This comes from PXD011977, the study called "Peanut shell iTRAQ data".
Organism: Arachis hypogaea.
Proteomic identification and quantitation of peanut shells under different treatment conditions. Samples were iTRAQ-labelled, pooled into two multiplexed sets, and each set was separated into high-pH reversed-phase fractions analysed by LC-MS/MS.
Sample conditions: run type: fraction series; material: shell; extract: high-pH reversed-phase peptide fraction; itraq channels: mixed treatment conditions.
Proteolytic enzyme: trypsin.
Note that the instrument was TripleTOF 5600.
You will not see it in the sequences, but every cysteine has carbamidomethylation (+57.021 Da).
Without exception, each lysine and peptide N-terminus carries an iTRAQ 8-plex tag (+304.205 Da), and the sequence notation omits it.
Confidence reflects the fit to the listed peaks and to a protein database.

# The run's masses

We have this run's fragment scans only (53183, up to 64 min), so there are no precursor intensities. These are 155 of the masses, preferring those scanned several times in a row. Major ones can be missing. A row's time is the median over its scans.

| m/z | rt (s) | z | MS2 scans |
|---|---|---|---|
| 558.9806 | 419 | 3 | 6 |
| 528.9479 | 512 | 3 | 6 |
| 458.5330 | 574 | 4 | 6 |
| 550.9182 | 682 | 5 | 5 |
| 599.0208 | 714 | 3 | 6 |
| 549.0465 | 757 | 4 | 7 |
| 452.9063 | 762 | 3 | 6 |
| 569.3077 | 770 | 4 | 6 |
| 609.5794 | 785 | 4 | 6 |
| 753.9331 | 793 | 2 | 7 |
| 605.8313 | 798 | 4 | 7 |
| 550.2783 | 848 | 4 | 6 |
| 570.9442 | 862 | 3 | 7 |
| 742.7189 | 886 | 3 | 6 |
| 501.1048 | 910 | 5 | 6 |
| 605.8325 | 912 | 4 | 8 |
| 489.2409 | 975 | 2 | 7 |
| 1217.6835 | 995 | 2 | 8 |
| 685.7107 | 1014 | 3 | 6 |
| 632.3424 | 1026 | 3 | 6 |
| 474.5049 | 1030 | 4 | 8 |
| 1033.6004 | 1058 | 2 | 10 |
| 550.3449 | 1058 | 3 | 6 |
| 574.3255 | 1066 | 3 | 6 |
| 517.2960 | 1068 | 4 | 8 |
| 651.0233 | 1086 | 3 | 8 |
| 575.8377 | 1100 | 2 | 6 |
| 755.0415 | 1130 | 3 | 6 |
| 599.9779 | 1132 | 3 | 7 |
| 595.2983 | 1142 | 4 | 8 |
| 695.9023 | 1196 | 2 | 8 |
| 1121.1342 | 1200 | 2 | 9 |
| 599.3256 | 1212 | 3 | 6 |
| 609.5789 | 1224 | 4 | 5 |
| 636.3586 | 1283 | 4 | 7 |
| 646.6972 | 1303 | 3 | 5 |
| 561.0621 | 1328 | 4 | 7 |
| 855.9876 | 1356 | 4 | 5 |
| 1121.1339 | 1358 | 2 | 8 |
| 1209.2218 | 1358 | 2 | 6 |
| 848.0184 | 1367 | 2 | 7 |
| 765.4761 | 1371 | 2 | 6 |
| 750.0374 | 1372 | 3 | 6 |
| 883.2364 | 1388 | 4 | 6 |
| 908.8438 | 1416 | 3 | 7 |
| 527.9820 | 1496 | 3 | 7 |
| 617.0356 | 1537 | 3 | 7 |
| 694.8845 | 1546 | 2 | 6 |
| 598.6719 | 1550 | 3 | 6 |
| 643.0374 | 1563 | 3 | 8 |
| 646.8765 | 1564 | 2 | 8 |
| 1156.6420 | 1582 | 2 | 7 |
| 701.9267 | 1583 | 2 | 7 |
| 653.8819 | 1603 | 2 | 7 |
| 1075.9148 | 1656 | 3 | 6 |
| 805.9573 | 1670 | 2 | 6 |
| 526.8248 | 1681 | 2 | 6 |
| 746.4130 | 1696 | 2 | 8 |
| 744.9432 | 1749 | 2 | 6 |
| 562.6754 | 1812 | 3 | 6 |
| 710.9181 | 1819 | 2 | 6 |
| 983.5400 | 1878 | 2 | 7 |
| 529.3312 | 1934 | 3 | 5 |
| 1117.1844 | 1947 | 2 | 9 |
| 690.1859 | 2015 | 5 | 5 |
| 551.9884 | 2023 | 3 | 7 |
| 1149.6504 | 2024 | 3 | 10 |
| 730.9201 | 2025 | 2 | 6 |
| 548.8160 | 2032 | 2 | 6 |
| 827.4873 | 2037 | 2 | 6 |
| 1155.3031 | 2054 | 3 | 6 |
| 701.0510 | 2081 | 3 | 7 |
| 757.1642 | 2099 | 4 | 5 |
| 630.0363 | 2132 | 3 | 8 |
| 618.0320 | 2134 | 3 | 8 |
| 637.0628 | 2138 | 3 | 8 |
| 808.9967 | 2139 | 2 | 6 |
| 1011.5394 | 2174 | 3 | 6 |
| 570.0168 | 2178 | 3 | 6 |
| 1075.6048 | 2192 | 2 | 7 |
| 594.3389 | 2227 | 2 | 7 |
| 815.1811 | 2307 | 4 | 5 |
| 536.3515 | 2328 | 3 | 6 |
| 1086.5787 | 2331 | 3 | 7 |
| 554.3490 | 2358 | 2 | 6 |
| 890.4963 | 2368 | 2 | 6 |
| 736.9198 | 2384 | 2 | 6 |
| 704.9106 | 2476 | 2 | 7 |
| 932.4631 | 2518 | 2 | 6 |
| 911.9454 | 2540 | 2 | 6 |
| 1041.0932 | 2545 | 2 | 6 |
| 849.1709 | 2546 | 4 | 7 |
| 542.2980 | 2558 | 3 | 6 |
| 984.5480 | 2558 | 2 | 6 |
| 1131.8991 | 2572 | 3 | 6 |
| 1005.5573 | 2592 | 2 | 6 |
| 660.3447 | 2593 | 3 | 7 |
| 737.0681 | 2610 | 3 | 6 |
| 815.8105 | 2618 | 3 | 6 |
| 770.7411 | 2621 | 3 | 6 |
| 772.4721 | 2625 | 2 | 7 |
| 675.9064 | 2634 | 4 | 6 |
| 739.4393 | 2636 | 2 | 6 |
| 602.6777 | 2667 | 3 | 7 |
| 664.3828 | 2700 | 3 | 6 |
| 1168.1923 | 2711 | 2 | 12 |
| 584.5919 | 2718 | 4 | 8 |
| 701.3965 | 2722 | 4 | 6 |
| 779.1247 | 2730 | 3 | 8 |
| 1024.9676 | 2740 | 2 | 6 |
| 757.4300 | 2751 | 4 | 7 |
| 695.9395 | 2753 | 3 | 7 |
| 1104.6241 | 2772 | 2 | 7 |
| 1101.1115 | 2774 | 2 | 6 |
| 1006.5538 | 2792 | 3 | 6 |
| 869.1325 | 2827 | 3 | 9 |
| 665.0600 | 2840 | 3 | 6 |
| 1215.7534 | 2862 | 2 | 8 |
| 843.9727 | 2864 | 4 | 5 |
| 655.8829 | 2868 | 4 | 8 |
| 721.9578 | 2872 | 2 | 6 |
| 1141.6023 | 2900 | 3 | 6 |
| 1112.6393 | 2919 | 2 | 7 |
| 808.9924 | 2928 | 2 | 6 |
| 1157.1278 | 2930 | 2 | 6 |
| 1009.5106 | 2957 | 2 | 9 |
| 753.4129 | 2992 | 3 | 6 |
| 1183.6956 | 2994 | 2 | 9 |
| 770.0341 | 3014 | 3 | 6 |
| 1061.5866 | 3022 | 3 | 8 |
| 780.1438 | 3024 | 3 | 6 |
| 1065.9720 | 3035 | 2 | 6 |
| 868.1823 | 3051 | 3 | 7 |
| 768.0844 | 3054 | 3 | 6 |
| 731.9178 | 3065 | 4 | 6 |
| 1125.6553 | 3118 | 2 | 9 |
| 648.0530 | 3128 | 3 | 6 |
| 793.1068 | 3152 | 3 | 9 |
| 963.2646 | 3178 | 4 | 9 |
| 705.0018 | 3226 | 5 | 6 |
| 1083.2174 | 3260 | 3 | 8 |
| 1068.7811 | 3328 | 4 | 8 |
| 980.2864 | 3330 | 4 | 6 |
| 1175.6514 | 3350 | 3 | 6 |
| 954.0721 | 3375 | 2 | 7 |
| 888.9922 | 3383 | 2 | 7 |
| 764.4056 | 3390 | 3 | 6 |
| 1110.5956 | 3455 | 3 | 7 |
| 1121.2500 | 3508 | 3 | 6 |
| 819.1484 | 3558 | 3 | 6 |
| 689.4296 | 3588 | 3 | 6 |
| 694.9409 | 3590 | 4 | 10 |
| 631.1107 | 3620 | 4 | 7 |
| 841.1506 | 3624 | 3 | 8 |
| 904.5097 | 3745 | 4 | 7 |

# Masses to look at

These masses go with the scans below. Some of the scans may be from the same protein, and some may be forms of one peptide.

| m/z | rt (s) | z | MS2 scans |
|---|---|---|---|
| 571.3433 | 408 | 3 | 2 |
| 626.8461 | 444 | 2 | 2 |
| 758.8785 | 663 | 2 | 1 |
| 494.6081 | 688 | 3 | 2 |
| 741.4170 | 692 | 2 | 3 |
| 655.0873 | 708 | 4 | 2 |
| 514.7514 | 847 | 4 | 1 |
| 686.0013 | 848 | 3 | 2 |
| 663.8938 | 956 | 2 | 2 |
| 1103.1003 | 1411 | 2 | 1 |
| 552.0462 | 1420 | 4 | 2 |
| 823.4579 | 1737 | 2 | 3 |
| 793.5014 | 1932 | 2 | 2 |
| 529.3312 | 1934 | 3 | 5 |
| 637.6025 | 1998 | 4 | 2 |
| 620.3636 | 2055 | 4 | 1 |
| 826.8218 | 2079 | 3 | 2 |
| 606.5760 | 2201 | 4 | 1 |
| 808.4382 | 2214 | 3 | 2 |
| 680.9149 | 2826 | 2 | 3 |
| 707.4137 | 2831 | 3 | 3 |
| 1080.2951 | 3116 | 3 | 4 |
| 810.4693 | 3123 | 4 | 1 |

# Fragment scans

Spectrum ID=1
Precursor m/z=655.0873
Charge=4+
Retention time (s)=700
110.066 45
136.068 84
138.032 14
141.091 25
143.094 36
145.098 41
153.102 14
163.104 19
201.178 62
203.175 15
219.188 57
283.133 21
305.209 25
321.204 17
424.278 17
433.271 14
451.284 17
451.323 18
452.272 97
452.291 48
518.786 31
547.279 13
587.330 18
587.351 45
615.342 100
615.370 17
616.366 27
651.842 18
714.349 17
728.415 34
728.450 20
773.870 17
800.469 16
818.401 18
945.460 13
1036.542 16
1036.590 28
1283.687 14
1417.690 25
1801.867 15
Candidate: FYIAGNTEDEHGEGGREK
Match confidence: probable
Explained peaks: {"451.323": "y_1", "518.786": "y_7++", "651.842": "y_9++", "1417.690": "y_10", "773.870": "y_11++", "945.460": "y_15++", "615.342": "b_2", "728.415": "b_3", "424.278": "a_1", "587.351": "a_2", "305.209": "tag ion"}

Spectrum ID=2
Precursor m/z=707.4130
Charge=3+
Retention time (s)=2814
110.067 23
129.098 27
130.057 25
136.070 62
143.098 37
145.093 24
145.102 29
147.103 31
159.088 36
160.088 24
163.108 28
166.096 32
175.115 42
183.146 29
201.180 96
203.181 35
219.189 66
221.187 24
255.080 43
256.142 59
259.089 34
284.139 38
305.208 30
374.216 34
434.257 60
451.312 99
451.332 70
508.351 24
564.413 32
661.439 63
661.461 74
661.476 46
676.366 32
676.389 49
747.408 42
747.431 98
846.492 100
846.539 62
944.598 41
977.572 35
Candidate: EIEAVMAGAPWPIK
Match confidence: secure
Explained peaks: {"451.312": "y_1", "564.413": "y_2", "661.461": "y_3", "944.598": "y_5", "434.257": "b_1", "676.389": "b_3", "747.408": "b_4", "846.492": "b_5"}

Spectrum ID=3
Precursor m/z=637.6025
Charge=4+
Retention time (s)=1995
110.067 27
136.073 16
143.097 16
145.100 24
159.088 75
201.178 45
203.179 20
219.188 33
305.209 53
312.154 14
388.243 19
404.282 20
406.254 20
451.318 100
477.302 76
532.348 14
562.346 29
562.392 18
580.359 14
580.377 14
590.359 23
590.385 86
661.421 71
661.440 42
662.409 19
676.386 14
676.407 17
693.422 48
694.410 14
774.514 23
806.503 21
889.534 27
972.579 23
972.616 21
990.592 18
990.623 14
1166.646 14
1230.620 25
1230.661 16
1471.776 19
Candidate: VQWM(+15.99)HIDLAGPVWNEK
Match confidence: probable
Explained peaks: {"451.318": "y_1", "580.359": "y_2", "694.410": "y_3", "404.282": "b_1", "532.348": "b_2", "1230.620": "b_7", "1471.776": "b_10", "562.346": "y_2-H2O", "676.386": "y_3-H2O"}

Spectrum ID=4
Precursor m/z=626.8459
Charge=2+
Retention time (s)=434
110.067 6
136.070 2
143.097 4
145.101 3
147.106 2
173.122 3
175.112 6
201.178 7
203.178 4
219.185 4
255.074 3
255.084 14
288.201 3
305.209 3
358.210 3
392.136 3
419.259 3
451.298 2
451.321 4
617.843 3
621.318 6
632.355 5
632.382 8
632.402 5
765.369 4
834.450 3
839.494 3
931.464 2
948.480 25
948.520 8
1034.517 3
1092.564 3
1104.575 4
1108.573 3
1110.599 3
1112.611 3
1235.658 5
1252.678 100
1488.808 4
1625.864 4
Candidate: NSDGSISIR
Match confidence: favoured
Explained peaks: {"288.201": "y_2", "632.382": "y_6", "419.259": "b_1", "621.318": "b_3", "765.369": "b_5", "358.210": "y_3-NH3", "617.843": "precursor-H2O++", "1252.678": "precursor"}

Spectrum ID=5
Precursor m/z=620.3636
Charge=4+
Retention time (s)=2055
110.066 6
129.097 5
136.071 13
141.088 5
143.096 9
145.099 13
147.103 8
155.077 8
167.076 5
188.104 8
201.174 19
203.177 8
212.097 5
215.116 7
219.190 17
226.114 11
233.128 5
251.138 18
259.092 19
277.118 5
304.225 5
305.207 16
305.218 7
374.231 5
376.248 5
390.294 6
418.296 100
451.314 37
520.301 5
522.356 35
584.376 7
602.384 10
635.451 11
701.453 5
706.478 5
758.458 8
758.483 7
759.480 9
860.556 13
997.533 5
Candidate: IPSVGLGTFQAENPGALAK
Match confidence: secure
Explained peaks: {"451.314": "y_1", "522.356": "y_2", "635.451": "y_3", "706.478": "y_4", "860.556": "y_6", "418.296": "b_1", "602.384": "b_3", "701.453": "b_4", "758.483": "b_5", "584.376": "b_3-H2O", "390.294": "a_1"}

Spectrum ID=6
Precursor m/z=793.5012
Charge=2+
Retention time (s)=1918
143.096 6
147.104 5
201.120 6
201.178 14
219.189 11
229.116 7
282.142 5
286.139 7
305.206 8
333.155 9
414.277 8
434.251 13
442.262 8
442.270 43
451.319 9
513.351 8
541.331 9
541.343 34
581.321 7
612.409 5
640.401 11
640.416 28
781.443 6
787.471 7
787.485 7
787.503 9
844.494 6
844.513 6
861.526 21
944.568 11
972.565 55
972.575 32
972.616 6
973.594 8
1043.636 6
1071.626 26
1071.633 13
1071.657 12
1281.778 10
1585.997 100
Candidate: EFLSIIQK
Match confidence: probable
Explained peaks: {"451.319": "y_1", "434.251": "b_1", "581.321": "b_2", "781.443": "b_4"}

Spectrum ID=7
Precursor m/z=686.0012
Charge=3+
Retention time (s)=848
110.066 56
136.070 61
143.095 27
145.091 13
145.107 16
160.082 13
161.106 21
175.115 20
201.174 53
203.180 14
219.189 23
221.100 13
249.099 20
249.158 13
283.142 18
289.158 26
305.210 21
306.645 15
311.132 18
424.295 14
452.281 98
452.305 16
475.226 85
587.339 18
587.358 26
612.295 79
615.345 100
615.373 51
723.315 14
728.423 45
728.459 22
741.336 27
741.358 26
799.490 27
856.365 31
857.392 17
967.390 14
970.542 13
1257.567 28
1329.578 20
Relative to scan 1, this peptide measures about 561.34 Da lighter. The peaks in common include that scan's b_2 and b_3. Moved by the same mass: that scan's y_10 to 856.365 (y_8 here).
Candidate: FYIAGNTEDEHGEGGR
Match confidence: secure
Explained peaks: {"289.158": "y_3", "475.226": "y_5", "612.295": "y_6", "306.645": "y_6++", "741.336": "y_7", "856.365": "y_8", "452.281": "b_1", "615.345": "b_2", "728.423": "b_3", "970.542": "b_6", "723.315": "y_7-H2O", "967.390": "y_9-H2O", "424.295": "a_1", "587.358": "a_2", "305.210": "tag ion"}

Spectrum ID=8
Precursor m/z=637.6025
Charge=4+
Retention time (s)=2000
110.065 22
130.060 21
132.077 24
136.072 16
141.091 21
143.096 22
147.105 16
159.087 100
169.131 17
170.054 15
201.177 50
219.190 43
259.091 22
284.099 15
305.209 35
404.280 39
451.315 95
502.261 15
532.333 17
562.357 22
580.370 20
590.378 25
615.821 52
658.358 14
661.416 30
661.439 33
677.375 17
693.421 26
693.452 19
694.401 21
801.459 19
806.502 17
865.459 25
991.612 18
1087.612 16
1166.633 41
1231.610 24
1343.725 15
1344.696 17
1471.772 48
Same precursor as scan 3 and at about the same time. The peaks in common include scan 3's b_1, b_10, y_1, y_2 and y_3.
Candidate: VQWM(+15.99)HIDLAGPVWNEK
Match confidence: secure
Explained peaks: {"451.315": "y_1", "580.370": "y_2", "694.401": "y_3", "404.280": "b_1", "532.333": "b_2", "865.459": "b_4", "615.821": "b_7++", "1343.725": "b_8", "1471.772": "b_10", "562.357": "y_2-H2O", "677.375": "y_3-NH3", "801.459": "b_4-CH4SO", "1166.633": "b_7-CH4SO"}

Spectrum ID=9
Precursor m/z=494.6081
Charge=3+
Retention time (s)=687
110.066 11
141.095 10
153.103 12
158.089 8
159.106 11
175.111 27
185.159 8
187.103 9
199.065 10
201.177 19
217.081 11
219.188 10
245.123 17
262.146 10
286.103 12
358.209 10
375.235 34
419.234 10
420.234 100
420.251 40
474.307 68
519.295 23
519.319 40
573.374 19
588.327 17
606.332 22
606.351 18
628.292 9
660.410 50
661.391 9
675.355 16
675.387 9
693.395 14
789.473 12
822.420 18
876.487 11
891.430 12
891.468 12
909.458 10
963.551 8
Candidate: DVSSESVVISR
Match confidence: secure
Explained peaks: {"262.146": "y_2", "375.235": "y_3", "474.307": "y_4", "573.374": "y_5", "660.410": "y_6", "876.487": "y_8", "420.234": "b_1", "519.319": "b_2", "606.332": "b_3", "822.420": "b_5", "909.458": "b_6", "245.123": "y_2-NH3", "358.209": "y_3-NH3", "588.327": "b_3-H2O", "675.355": "b_4-H2O", "891.430": "b_6-H2O", "217.081": "internal-SE"}

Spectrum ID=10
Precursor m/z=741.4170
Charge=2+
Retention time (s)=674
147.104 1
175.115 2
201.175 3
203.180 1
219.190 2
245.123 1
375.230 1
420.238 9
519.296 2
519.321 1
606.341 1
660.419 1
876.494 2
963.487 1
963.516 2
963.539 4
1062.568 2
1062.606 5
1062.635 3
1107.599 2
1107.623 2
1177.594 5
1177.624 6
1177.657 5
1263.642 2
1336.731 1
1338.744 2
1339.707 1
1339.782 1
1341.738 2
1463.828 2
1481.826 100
Same neutral mass as scan 9, in a different charge state and at about the same time. The peaks in common include that scan's b_1, b_3, y_3 and y_8.
Candidate: DVSSESVVISR
Match confidence: probable
Explained peaks: {"375.230": "y_3", "876.494": "y_8", "963.516": "y_9", "1062.568": "y_10", "420.238": "b_1", "606.341": "b_3", "1107.599": "b_8", "245.123": "y_2-NH3"}

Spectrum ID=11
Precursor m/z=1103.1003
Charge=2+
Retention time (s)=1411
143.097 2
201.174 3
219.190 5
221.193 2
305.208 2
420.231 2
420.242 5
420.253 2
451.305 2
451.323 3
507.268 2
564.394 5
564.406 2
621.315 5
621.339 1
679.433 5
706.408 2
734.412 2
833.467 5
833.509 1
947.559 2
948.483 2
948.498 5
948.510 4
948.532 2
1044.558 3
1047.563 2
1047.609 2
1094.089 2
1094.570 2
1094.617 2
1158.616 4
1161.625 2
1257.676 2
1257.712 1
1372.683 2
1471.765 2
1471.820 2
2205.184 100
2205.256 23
Candidate: DSNIVDVNSYDDLK
Match confidence: secure
Explained peaks: {"451.323": "y_1", "564.406": "y_2", "679.433": "y_3", "1044.558": "y_6", "1158.616": "y_7", "1257.676": "y_8", "1372.683": "y_9", "1471.765": "y_10", "420.242": "b_1", "507.268": "b_2", "621.315": "b_3", "734.412": "b_4", "833.467": "b_5", "948.498": "b_6", "1047.563": "b_7", "1161.625": "b_8", "706.408": "a_4", "1094.089": "precursor-H2O++", "1094.570": "precursor-NH3++"}

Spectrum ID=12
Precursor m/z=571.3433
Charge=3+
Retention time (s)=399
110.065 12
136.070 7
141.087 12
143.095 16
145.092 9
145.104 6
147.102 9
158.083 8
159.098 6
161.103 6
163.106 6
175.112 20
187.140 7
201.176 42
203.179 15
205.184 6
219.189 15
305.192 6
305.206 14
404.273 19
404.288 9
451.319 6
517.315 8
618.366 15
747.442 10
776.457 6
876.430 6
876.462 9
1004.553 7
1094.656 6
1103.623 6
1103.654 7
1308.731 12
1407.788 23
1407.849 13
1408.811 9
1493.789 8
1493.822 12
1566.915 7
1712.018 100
Candidate: VKEETGATIR
Match confidence: probable
Explained peaks: {"517.315": "y_5", "618.366": "y_6", "876.430": "y_8", "1308.731": "y_9", "404.288": "b_1", "1094.656": "b_4", "1407.788": "b_8-NH3", "1712.018": "precursor"}

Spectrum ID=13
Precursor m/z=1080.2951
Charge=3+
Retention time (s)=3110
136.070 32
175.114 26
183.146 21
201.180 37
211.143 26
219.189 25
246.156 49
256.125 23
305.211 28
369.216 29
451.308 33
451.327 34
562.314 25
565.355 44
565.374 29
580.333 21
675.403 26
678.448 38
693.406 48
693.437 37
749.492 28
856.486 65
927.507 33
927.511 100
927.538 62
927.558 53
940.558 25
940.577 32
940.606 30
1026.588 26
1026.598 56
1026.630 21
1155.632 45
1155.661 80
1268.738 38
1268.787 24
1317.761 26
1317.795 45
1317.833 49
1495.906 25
Candidate: STSLYAVELINEPLSPGATLEALNK
Match confidence: probable
Explained peaks: {"451.327": "y_1", "565.355": "y_2", "678.448": "y_3", "749.492": "y_4", "1317.761": "y_10", "580.333": "b_3", "693.406": "b_4", "856.486": "b_5", "927.507": "b_6", "1026.588": "b_7", "1155.632": "b_8", "1268.738": "b_9", "562.314": "b_3-H2O", "675.403": "b_4-H2O"}

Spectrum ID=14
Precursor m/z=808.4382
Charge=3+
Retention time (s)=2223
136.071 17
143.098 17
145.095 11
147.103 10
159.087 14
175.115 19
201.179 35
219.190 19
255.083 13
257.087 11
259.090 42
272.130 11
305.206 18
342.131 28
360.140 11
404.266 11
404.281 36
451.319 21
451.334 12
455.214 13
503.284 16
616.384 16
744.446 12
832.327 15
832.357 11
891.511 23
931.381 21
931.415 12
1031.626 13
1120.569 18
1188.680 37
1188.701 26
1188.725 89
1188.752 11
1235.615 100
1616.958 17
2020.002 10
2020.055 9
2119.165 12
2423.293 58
Candidate: VSGWRDDDPTVFQLTIGGR
Match confidence: probable
Explained peaks: {"503.284": "y_5", "616.384": "y_6", "744.446": "y_7", "891.511": "y_8", "1188.680": "y_11", "2020.002": "y_18", "404.281": "b_1", "1120.569": "b_7", "1235.615": "b_8", "272.130": "y_3-NH3", "2423.293": "precursor"}

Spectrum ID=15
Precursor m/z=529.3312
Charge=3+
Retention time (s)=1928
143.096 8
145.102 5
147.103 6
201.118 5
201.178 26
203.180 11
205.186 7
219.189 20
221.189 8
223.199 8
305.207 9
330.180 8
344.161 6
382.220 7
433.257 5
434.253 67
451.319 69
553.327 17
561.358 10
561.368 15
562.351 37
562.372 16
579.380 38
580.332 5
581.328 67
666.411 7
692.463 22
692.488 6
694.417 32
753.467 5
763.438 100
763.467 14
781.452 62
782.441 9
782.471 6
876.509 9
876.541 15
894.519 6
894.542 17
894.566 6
The same neutral mass as scan 6, at another charge and at about the same time. Recurring here: that scan's b_1, b_2, b_4 and y_1.
Candidate: EFLSIIQK
Match confidence: secure
Explained peaks: {"451.319": "y_1", "579.380": "y_2", "692.463": "y_3", "434.253": "b_1", "581.328": "b_2", "694.417": "b_3", "781.452": "b_4", "894.519": "b_5", "561.368": "y_2-H2O", "562.351": "y_2-NH3", "763.438": "b_4-H2O", "876.509": "b_5-H2O", "553.327": "a_2", "666.411": "a_3"}

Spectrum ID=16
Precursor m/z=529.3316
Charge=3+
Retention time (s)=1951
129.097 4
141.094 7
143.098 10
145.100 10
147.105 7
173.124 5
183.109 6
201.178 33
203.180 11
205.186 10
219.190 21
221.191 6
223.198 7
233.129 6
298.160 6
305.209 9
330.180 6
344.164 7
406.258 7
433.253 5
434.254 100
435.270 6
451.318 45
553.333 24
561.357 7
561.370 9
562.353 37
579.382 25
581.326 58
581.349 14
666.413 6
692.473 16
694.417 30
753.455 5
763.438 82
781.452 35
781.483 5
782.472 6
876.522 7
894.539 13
The same precursor as scan 15 and at about the same time. Shared peaks include that scan's b_1, b_2, b_3, b_4, b_5, y_1, y_2 and y_3.
Candidate: EFLSIIQK
Match confidence: secure
Explained peaks: {"451.318": "y_1", "579.382": "y_2", "692.473": "y_3", "434.254": "b_1", "581.326": "b_2", "694.417": "b_3", "781.452": "b_4", "894.539": "b_5", "561.370": "y_2-H2O", "562.353": "y_2-NH3", "763.438": "b_4-H2O", "876.522": "b_5-H2O", "406.258": "a_1", "553.333": "a_2", "666.413": "a_3", "753.455": "a_4"}

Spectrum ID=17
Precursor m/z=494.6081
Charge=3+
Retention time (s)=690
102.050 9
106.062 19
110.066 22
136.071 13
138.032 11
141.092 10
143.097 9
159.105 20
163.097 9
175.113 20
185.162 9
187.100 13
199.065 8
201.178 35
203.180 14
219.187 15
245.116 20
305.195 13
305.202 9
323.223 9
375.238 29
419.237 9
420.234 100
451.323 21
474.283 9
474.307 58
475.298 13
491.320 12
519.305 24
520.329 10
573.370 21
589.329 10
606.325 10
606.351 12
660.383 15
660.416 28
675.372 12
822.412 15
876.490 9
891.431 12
The same precursor as scan 9 and at about the same time. The peaks in common include scan 9's b_1, b_5, y_3, y_4, y_5, y_6 and y_8.
Candidate: DVSSESVVISR
Match confidence: secure
Explained peaks: {"375.238": "y_3", "474.307": "y_4", "573.370": "y_5", "660.416": "y_6", "876.490": "y_8", "420.234": "b_1", "519.305": "b_2", "606.351": "b_3", "822.412": "b_5", "675.372": "b_4-H2O", "891.431": "b_6-H2O", "491.320": "a_2"}

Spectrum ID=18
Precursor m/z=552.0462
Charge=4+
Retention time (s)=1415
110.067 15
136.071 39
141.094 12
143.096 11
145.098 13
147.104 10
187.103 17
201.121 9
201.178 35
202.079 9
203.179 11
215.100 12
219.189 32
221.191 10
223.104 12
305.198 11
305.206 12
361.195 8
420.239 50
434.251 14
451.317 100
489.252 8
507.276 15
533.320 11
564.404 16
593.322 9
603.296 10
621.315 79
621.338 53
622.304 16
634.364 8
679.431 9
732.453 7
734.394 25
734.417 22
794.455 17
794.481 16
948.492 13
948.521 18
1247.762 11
The same neutral mass as scan 11, in a different charge state and at about the same time. Shared peaks include scan 11's b_1, b_2, b_3, b_6, y_1, y_2 and y_3.
Candidate: DSNIVDVNSYDDLK
Match confidence: secure
Explained peaks: {"451.317": "y_1", "564.404": "y_2", "679.431": "y_3", "794.455": "y_4", "420.239": "b_1", "507.276": "b_2", "621.315": "b_3", "734.394": "b_4", "948.492": "b_6", "489.252": "b_2-H2O", "603.296": "b_3-H2O", "593.322": "a_3"}

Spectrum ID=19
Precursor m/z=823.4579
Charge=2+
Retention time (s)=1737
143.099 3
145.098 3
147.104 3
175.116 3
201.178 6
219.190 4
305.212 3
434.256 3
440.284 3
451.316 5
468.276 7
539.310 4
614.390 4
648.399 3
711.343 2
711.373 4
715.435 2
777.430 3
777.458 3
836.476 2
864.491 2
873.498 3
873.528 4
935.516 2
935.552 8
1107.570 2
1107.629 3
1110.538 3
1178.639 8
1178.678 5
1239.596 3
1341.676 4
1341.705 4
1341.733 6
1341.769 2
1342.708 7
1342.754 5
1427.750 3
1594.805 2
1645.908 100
Candidate: YAGDVSSGIIFGR
Match confidence: probable
Explained peaks: {"175.116": "y_1", "836.476": "y_8", "935.516": "y_9", "1107.570": "y_11", "1178.639": "y_12", "468.276": "b_1", "539.310": "b_2", "711.373": "b_4", "440.284": "a_1", "305.212": "tag ion"}

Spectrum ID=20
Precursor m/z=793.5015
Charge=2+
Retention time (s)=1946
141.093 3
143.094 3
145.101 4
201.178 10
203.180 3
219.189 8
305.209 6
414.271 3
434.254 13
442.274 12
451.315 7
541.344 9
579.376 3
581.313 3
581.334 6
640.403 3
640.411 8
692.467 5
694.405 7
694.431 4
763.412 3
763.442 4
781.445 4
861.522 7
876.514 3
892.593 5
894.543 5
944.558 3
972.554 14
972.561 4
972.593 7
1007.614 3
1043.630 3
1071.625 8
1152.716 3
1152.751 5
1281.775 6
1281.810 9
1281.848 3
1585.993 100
Same precursor as scan 6 and at about the same time. Recurring here: scan 6's b_1, b_2, b_4 and y_1.
Candidate: EFLSIIQK
Match confidence: secure
Explained peaks: {"451.315": "y_1", "579.376": "y_2", "692.467": "y_3", "892.593": "y_5", "1152.716": "y_7", "434.254": "b_1", "581.334": "b_2", "694.405": "b_3", "781.445": "b_4", "1007.614": "b_6", "763.442": "b_4-H2O", "876.514": "b_5-H2O"}

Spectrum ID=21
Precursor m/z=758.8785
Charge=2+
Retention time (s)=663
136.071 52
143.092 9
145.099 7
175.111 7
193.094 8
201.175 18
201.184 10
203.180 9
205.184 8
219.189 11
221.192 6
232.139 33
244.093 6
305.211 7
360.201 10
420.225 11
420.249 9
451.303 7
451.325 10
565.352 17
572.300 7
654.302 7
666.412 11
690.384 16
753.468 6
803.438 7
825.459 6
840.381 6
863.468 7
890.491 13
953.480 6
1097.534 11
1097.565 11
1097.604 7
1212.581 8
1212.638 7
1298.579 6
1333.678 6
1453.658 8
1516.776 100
Candidate: DGSLSVYSGDGR
Match confidence: probable
Explained peaks: {"232.139": "y_2", "840.381": "y_8", "953.480": "y_9", "1097.534": "y_11", "863.468": "b_6", "305.211": "tag ion"}

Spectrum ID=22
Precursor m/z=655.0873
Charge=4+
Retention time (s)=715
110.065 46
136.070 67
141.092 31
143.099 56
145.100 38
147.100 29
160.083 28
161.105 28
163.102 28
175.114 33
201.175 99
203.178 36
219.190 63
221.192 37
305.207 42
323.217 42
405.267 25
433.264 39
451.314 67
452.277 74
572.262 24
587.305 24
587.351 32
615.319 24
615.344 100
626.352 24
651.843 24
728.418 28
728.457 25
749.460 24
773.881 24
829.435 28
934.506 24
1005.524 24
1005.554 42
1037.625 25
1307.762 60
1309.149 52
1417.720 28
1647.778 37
Same precursor as scan 1 and at about the same time. Recurring here: scan 1's b_2, b_3, y_1, y_9++, y_10 and y_11++.
Candidate: FYIAGNTEDEHGEGGREK
Match confidence: probable
Explained peaks: {"451.314": "y_1", "651.843": "y_9++", "1417.720": "y_10", "773.881": "y_11++", "1647.778": "y_12", "452.277": "b_1", "615.344": "b_2", "728.418": "b_3", "587.351": "a_2", "1309.149": "precursor++"}

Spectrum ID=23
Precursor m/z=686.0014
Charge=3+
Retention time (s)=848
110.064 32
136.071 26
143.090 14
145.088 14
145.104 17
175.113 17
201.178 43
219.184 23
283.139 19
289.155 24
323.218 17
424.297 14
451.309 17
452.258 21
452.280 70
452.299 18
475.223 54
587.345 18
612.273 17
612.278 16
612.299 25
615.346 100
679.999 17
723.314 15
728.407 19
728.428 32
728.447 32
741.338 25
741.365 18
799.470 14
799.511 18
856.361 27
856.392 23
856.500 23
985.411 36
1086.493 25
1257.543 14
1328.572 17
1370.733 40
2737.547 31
Same precursor as scan 7 and at about the same time. Recurring here: scan 7's b_1, b_2, b_3, y_5, y_7 and y_8.
Candidate: FYIAGNTEDEHGEGGR
Match confidence: secure
Explained peaks: {"145.088": "y_3++", "475.223": "y_5", "612.278": "y_6", "741.338": "y_7", "856.361": "y_8", "985.411": "y_9", "1328.572": "y_13", "452.280": "b_1", "615.346": "b_2", "728.428": "b_3", "799.470": "b_4", "856.500": "b_5", "723.314": "y_7-H2O", "587.345": "a_2", "679.999": "precursor-H2O+++"}

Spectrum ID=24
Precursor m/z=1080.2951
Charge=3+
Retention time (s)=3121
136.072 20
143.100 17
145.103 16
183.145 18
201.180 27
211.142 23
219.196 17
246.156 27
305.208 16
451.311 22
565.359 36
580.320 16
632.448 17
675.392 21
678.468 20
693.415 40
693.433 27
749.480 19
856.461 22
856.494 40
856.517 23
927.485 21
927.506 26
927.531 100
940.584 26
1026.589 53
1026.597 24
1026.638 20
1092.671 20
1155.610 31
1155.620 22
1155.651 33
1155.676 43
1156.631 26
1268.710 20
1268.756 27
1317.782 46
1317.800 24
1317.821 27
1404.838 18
The same precursor as scan 13 and at about the same time. Recurring here: that scan's b_4, b_6, b_7, b_8, b_9, y_2, y_4 and y_10.
Candidate: STSLYAVELINEPLSPGATLEALNK
Match confidence: secure
Explained peaks: {"451.311": "y_1", "565.359": "y_2", "749.480": "y_4", "1092.671": "y_7", "1317.782": "y_10", "580.320": "b_3", "693.415": "b_4", "856.461": "b_5", "927.506": "b_6", "1026.589": "b_7", "1155.620": "b_8", "1268.710": "b_9", "675.392": "b_4-H2O", "1156.631": "b_8 13C"}

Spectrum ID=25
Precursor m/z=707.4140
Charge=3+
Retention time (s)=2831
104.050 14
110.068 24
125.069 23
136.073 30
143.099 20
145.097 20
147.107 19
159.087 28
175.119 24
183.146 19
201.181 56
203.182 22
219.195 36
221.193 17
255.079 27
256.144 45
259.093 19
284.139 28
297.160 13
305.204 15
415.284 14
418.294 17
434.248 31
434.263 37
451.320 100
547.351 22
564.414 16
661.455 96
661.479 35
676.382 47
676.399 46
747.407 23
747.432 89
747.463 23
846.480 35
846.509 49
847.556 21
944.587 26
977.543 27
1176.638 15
Same precursor as scan 2 and at about the same time. Shared peaks include scan 2's b_1, b_3, b_4, b_5, y_1, y_3 and y_5.
Candidate: EIEAVMAGAPWPIK
Match confidence: secure
Explained peaks: {"451.320": "y_1", "661.455": "y_3", "944.587": "y_5", "434.248": "b_1", "676.382": "b_3", "747.407": "b_4", "846.480": "b_5", "977.543": "b_6", "1176.638": "b_9", "104.050": "imm M"}

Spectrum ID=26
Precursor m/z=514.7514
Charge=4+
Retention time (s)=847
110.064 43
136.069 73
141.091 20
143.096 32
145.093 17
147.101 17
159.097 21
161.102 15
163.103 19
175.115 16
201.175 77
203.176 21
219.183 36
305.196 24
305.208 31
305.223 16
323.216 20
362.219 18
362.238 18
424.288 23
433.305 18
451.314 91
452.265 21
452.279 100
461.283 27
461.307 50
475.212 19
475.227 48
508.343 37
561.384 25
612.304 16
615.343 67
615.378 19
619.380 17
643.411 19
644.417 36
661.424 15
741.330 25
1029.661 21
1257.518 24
The same neutral mass as scan 7, at another charge and at about the same time. The peaks in common include that scan's b_1, b_2, y_5 and y_7.
Candidate: FYIAGNTEDEHGEGGR
Match confidence: probable
Explained peaks: {"475.227": "y_5", "741.330": "y_7", "1257.518": "y_12", "452.279": "b_1", "615.343": "b_2", "424.288": "a_1"}

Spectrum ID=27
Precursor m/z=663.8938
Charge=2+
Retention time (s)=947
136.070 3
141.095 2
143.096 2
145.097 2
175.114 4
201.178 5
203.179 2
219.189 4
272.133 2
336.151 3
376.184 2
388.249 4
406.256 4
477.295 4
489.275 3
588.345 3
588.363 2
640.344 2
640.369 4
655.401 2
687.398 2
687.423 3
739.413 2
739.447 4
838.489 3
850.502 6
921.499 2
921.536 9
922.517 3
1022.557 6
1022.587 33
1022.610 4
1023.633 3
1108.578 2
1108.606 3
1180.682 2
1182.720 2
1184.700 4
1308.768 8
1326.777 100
Candidate: TAYVVLSNR
Match confidence: probable
Explained peaks: {"489.275": "y_4", "588.345": "y_5", "687.423": "y_6", "921.499": "y_8", "406.256": "b_1", "477.295": "b_2", "640.369": "b_3", "838.489": "b_5", "272.133": "y_2-NH3"}

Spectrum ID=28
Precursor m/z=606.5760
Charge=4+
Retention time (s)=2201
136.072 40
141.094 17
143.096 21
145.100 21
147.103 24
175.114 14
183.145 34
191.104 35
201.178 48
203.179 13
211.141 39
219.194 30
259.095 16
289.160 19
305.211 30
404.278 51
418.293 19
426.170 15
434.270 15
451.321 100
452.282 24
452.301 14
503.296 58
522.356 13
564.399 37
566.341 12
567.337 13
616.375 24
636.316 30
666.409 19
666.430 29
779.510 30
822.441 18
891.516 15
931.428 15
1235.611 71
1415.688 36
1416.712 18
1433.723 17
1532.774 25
Same neutral mass as scan 14, at another charge and at about the same time. Recurring here: that scan's b_1, b_8, y_5, y_6 and y_8.
Candidate: VSGWRDDDPTVFQLTIGGR
Match confidence: probable
Explained peaks: {"289.160": "y_3", "503.296": "y_5", "616.375": "y_6", "891.516": "y_8", "404.278": "b_1", "1235.611": "b_8", "1433.723": "b_10", "1532.774": "b_11", "1415.688": "b_10-H2O"}

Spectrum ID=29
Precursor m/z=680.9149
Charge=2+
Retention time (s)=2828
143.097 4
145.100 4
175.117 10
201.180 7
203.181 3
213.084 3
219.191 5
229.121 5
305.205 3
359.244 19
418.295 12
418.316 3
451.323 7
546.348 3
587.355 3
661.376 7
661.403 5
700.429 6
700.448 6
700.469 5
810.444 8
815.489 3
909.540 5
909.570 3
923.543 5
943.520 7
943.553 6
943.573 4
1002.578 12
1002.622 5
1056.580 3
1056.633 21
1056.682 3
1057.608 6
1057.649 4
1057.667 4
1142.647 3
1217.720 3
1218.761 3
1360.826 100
Candidate: LQDLLDIAR
Match confidence: secure
Explained peaks: {"175.117": "y_1", "359.244": "y_3", "587.355": "y_5", "700.429": "y_6", "943.520": "y_8", "418.295": "b_1", "546.348": "b_2", "661.376": "b_3", "1002.578": "b_6", "229.121": "y_4-NH3++"}

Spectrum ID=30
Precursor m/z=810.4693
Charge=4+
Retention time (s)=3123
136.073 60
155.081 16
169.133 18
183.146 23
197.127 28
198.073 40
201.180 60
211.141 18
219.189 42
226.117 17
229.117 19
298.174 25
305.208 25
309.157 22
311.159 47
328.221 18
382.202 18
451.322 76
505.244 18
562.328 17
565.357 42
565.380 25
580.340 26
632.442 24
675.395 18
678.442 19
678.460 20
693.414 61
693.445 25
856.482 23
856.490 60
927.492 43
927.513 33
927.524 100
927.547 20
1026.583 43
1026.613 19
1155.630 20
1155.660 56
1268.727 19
Same neutral mass as scan 13, in a different charge state and at about the same time. The peaks in common include scan 13's b_5, b_6, b_7, b_8, b_9, y_1, y_2 and y_3.
Candidate: STSLYAVELINEPLSPGATLEALNK
Match confidence: probable
Explained peaks: {"451.322": "y_1", "565.357": "y_2", "678.442": "y_3", "580.340": "b_3", "693.414": "b_4", "856.482": "b_5", "927.513": "b_6", "1026.583": "b_7", "1155.630": "b_8", "1268.727": "b_9", "562.328": "b_3-H2O", "675.395": "b_4-H2O", "136.073": "imm Y"}

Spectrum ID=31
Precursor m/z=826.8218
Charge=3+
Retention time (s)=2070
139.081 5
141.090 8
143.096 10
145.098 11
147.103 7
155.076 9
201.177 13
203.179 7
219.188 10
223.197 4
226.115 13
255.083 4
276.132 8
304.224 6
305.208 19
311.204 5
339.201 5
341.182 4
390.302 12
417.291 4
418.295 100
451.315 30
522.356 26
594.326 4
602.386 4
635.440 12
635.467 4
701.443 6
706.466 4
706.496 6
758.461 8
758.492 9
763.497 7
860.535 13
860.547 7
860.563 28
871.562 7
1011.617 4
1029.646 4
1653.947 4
The same neutral mass as scan 5, in a different charge state and at about the same time. The peaks in common include scan 5's b_1, b_3, b_4, y_1, y_2, y_3, y_4 and y_6.
Candidate: IPSVGLGTFQAENPGALAK
Match confidence: secure
Explained peaks: {"451.315": "y_1", "522.356": "y_2", "635.440": "y_3", "706.466": "y_4", "763.497": "y_5", "860.547": "y_6", "418.295": "b_1", "602.386": "b_3", "701.443": "b_4", "758.461": "b_5", "871.562": "b_6", "1011.617": "b_8-H2O", "390.302": "a_1", "276.132": "internal-FQ", "339.201": "internal-PGAL", "341.182": "internal-PSVG"}

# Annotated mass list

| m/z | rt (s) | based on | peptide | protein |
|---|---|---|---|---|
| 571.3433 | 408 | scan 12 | VKEETGATIR | proline--tRNA ligase (A0A445C6W4) |
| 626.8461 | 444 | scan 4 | NSDGSISIR (uncertain) | Protein-L-isoaspartate O-methyltransferase (A0A445AT92), if the peptide is right |
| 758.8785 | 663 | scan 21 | DGSLSVYSGDGR | a variant or close relative of Protein-L-isoaspartate O-methyltransferase (A0A445AT92) |
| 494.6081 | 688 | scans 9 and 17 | DVSSESVVISR | proline--tRNA ligase (A0A445C6W4) |
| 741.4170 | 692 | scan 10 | DVSSESVVISR | proline--tRNA ligase (A0A445C6W4) |
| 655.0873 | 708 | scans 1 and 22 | FYIAGNTEDEHGEGGREK | Cupin type-1 domain-containing protein (A0A445CPP8) |
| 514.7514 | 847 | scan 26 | FYIAGNTEDEHGEGGR | Cupin type-1 domain-containing protein (A0A445CPP8) |
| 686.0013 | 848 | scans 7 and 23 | FYIAGNTEDEHGEGGR | Cupin type-1 domain-containing protein (A0A445CPP8) |
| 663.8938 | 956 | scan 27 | TAYVVLSNR | Uncharacterized protein (A0A445CE79) |
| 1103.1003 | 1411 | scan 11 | DSNIVDVNSYDDLK | proline--tRNA ligase (A0A445C6W4) |
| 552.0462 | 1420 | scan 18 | DSNIVDVNSYDDLK | proline--tRNA ligase (A0A445C6W4) |
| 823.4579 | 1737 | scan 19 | YAGDVSSGIIFGR | Cytosol aminopeptidase domain-containing protein (A0A445EN18) |
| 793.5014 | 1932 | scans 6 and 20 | EFLSIIQK | Phosphoserine aminotransferase (A0A444WUY4) |
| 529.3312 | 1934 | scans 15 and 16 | EFLSIIQK | Phosphoserine aminotransferase (A0A444WUY4) |
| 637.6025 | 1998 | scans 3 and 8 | VQWM(+15.99)HIDLAGPVWNEK | Cytosol aminopeptidase domain-containing protein (A0A445EN18) |
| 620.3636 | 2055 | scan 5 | IPSVGLGTFQAENPGALAK | NADP-dependent oxidoreductase domain-containing protein (A0A445EBL3) |
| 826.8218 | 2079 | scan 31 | IPSVGLGTFQAENPGALAK | NADP-dependent oxidoreductase domain-containing protein (A0A445EBL3) |
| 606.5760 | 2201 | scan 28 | VSGWRDDDPTVFQLTIGGR | Uncharacterized protein (A0A445CE79) |
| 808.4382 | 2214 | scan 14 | VSGWRDDDPTVFQLTIGGR | Uncharacterized protein (A0A445CE79) |
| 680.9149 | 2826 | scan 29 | LQDLLDIAR | NADP-dependent oxidoreductase domain-containing protein (A0A445EBL3) |
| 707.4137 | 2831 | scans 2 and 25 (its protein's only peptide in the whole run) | EIEAVMAGAPWPIK | Xaa-Pro dipeptidase (A0A445A065) (rests on one peptide) |
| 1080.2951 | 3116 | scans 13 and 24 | STSLYAVELINEPLSPGATLEALNK | Uncharacterized protein (A0A445CE79) |
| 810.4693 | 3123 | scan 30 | STSLYAVELINEPLSPGATLEALNK | Uncharacterized protein (A0A445CE79) |

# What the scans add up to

- Scans 1, 7, 22, 23 and 26: 2 peptides of Cupin type-1 domain-containing protein (Ahy_A06g027763, A0A445CPP8). These scans cover residues 192-209 of its 460 residues.
- Scans 3, 8 and 19: 2 peptides of Cytosol aminopeptidase domain-containing protein (Ahy_A01g001368, A0A445EN18). These scans cover residues 249-261 and 538-553 of its 576 residues.
- Scans 5, 29 and 31: 2 peptides of NADP-dependent oxidoreductase domain-containing protein (Ahy_A02g007102, A0A445EBL3). These scans cover residues 16-34 and 166-174 of its 375 residues.
- Scans 9, 10, 11, 12, 17 and 18: 3 peptides of proline--tRNA ligase (Ahy_A07g032442, A0A445C6W4). These scans cover residues 418-428, 472-485 and 508-517 of its 547 residues.
- Scans 13, 14, 24, 27, 28 and 30: 3 peptides of Uncharacterized protein (Ahy_A07g035610, A0A445CE79). These scans cover residues 180-198, 332-356 and 371-379 of its 505 residues.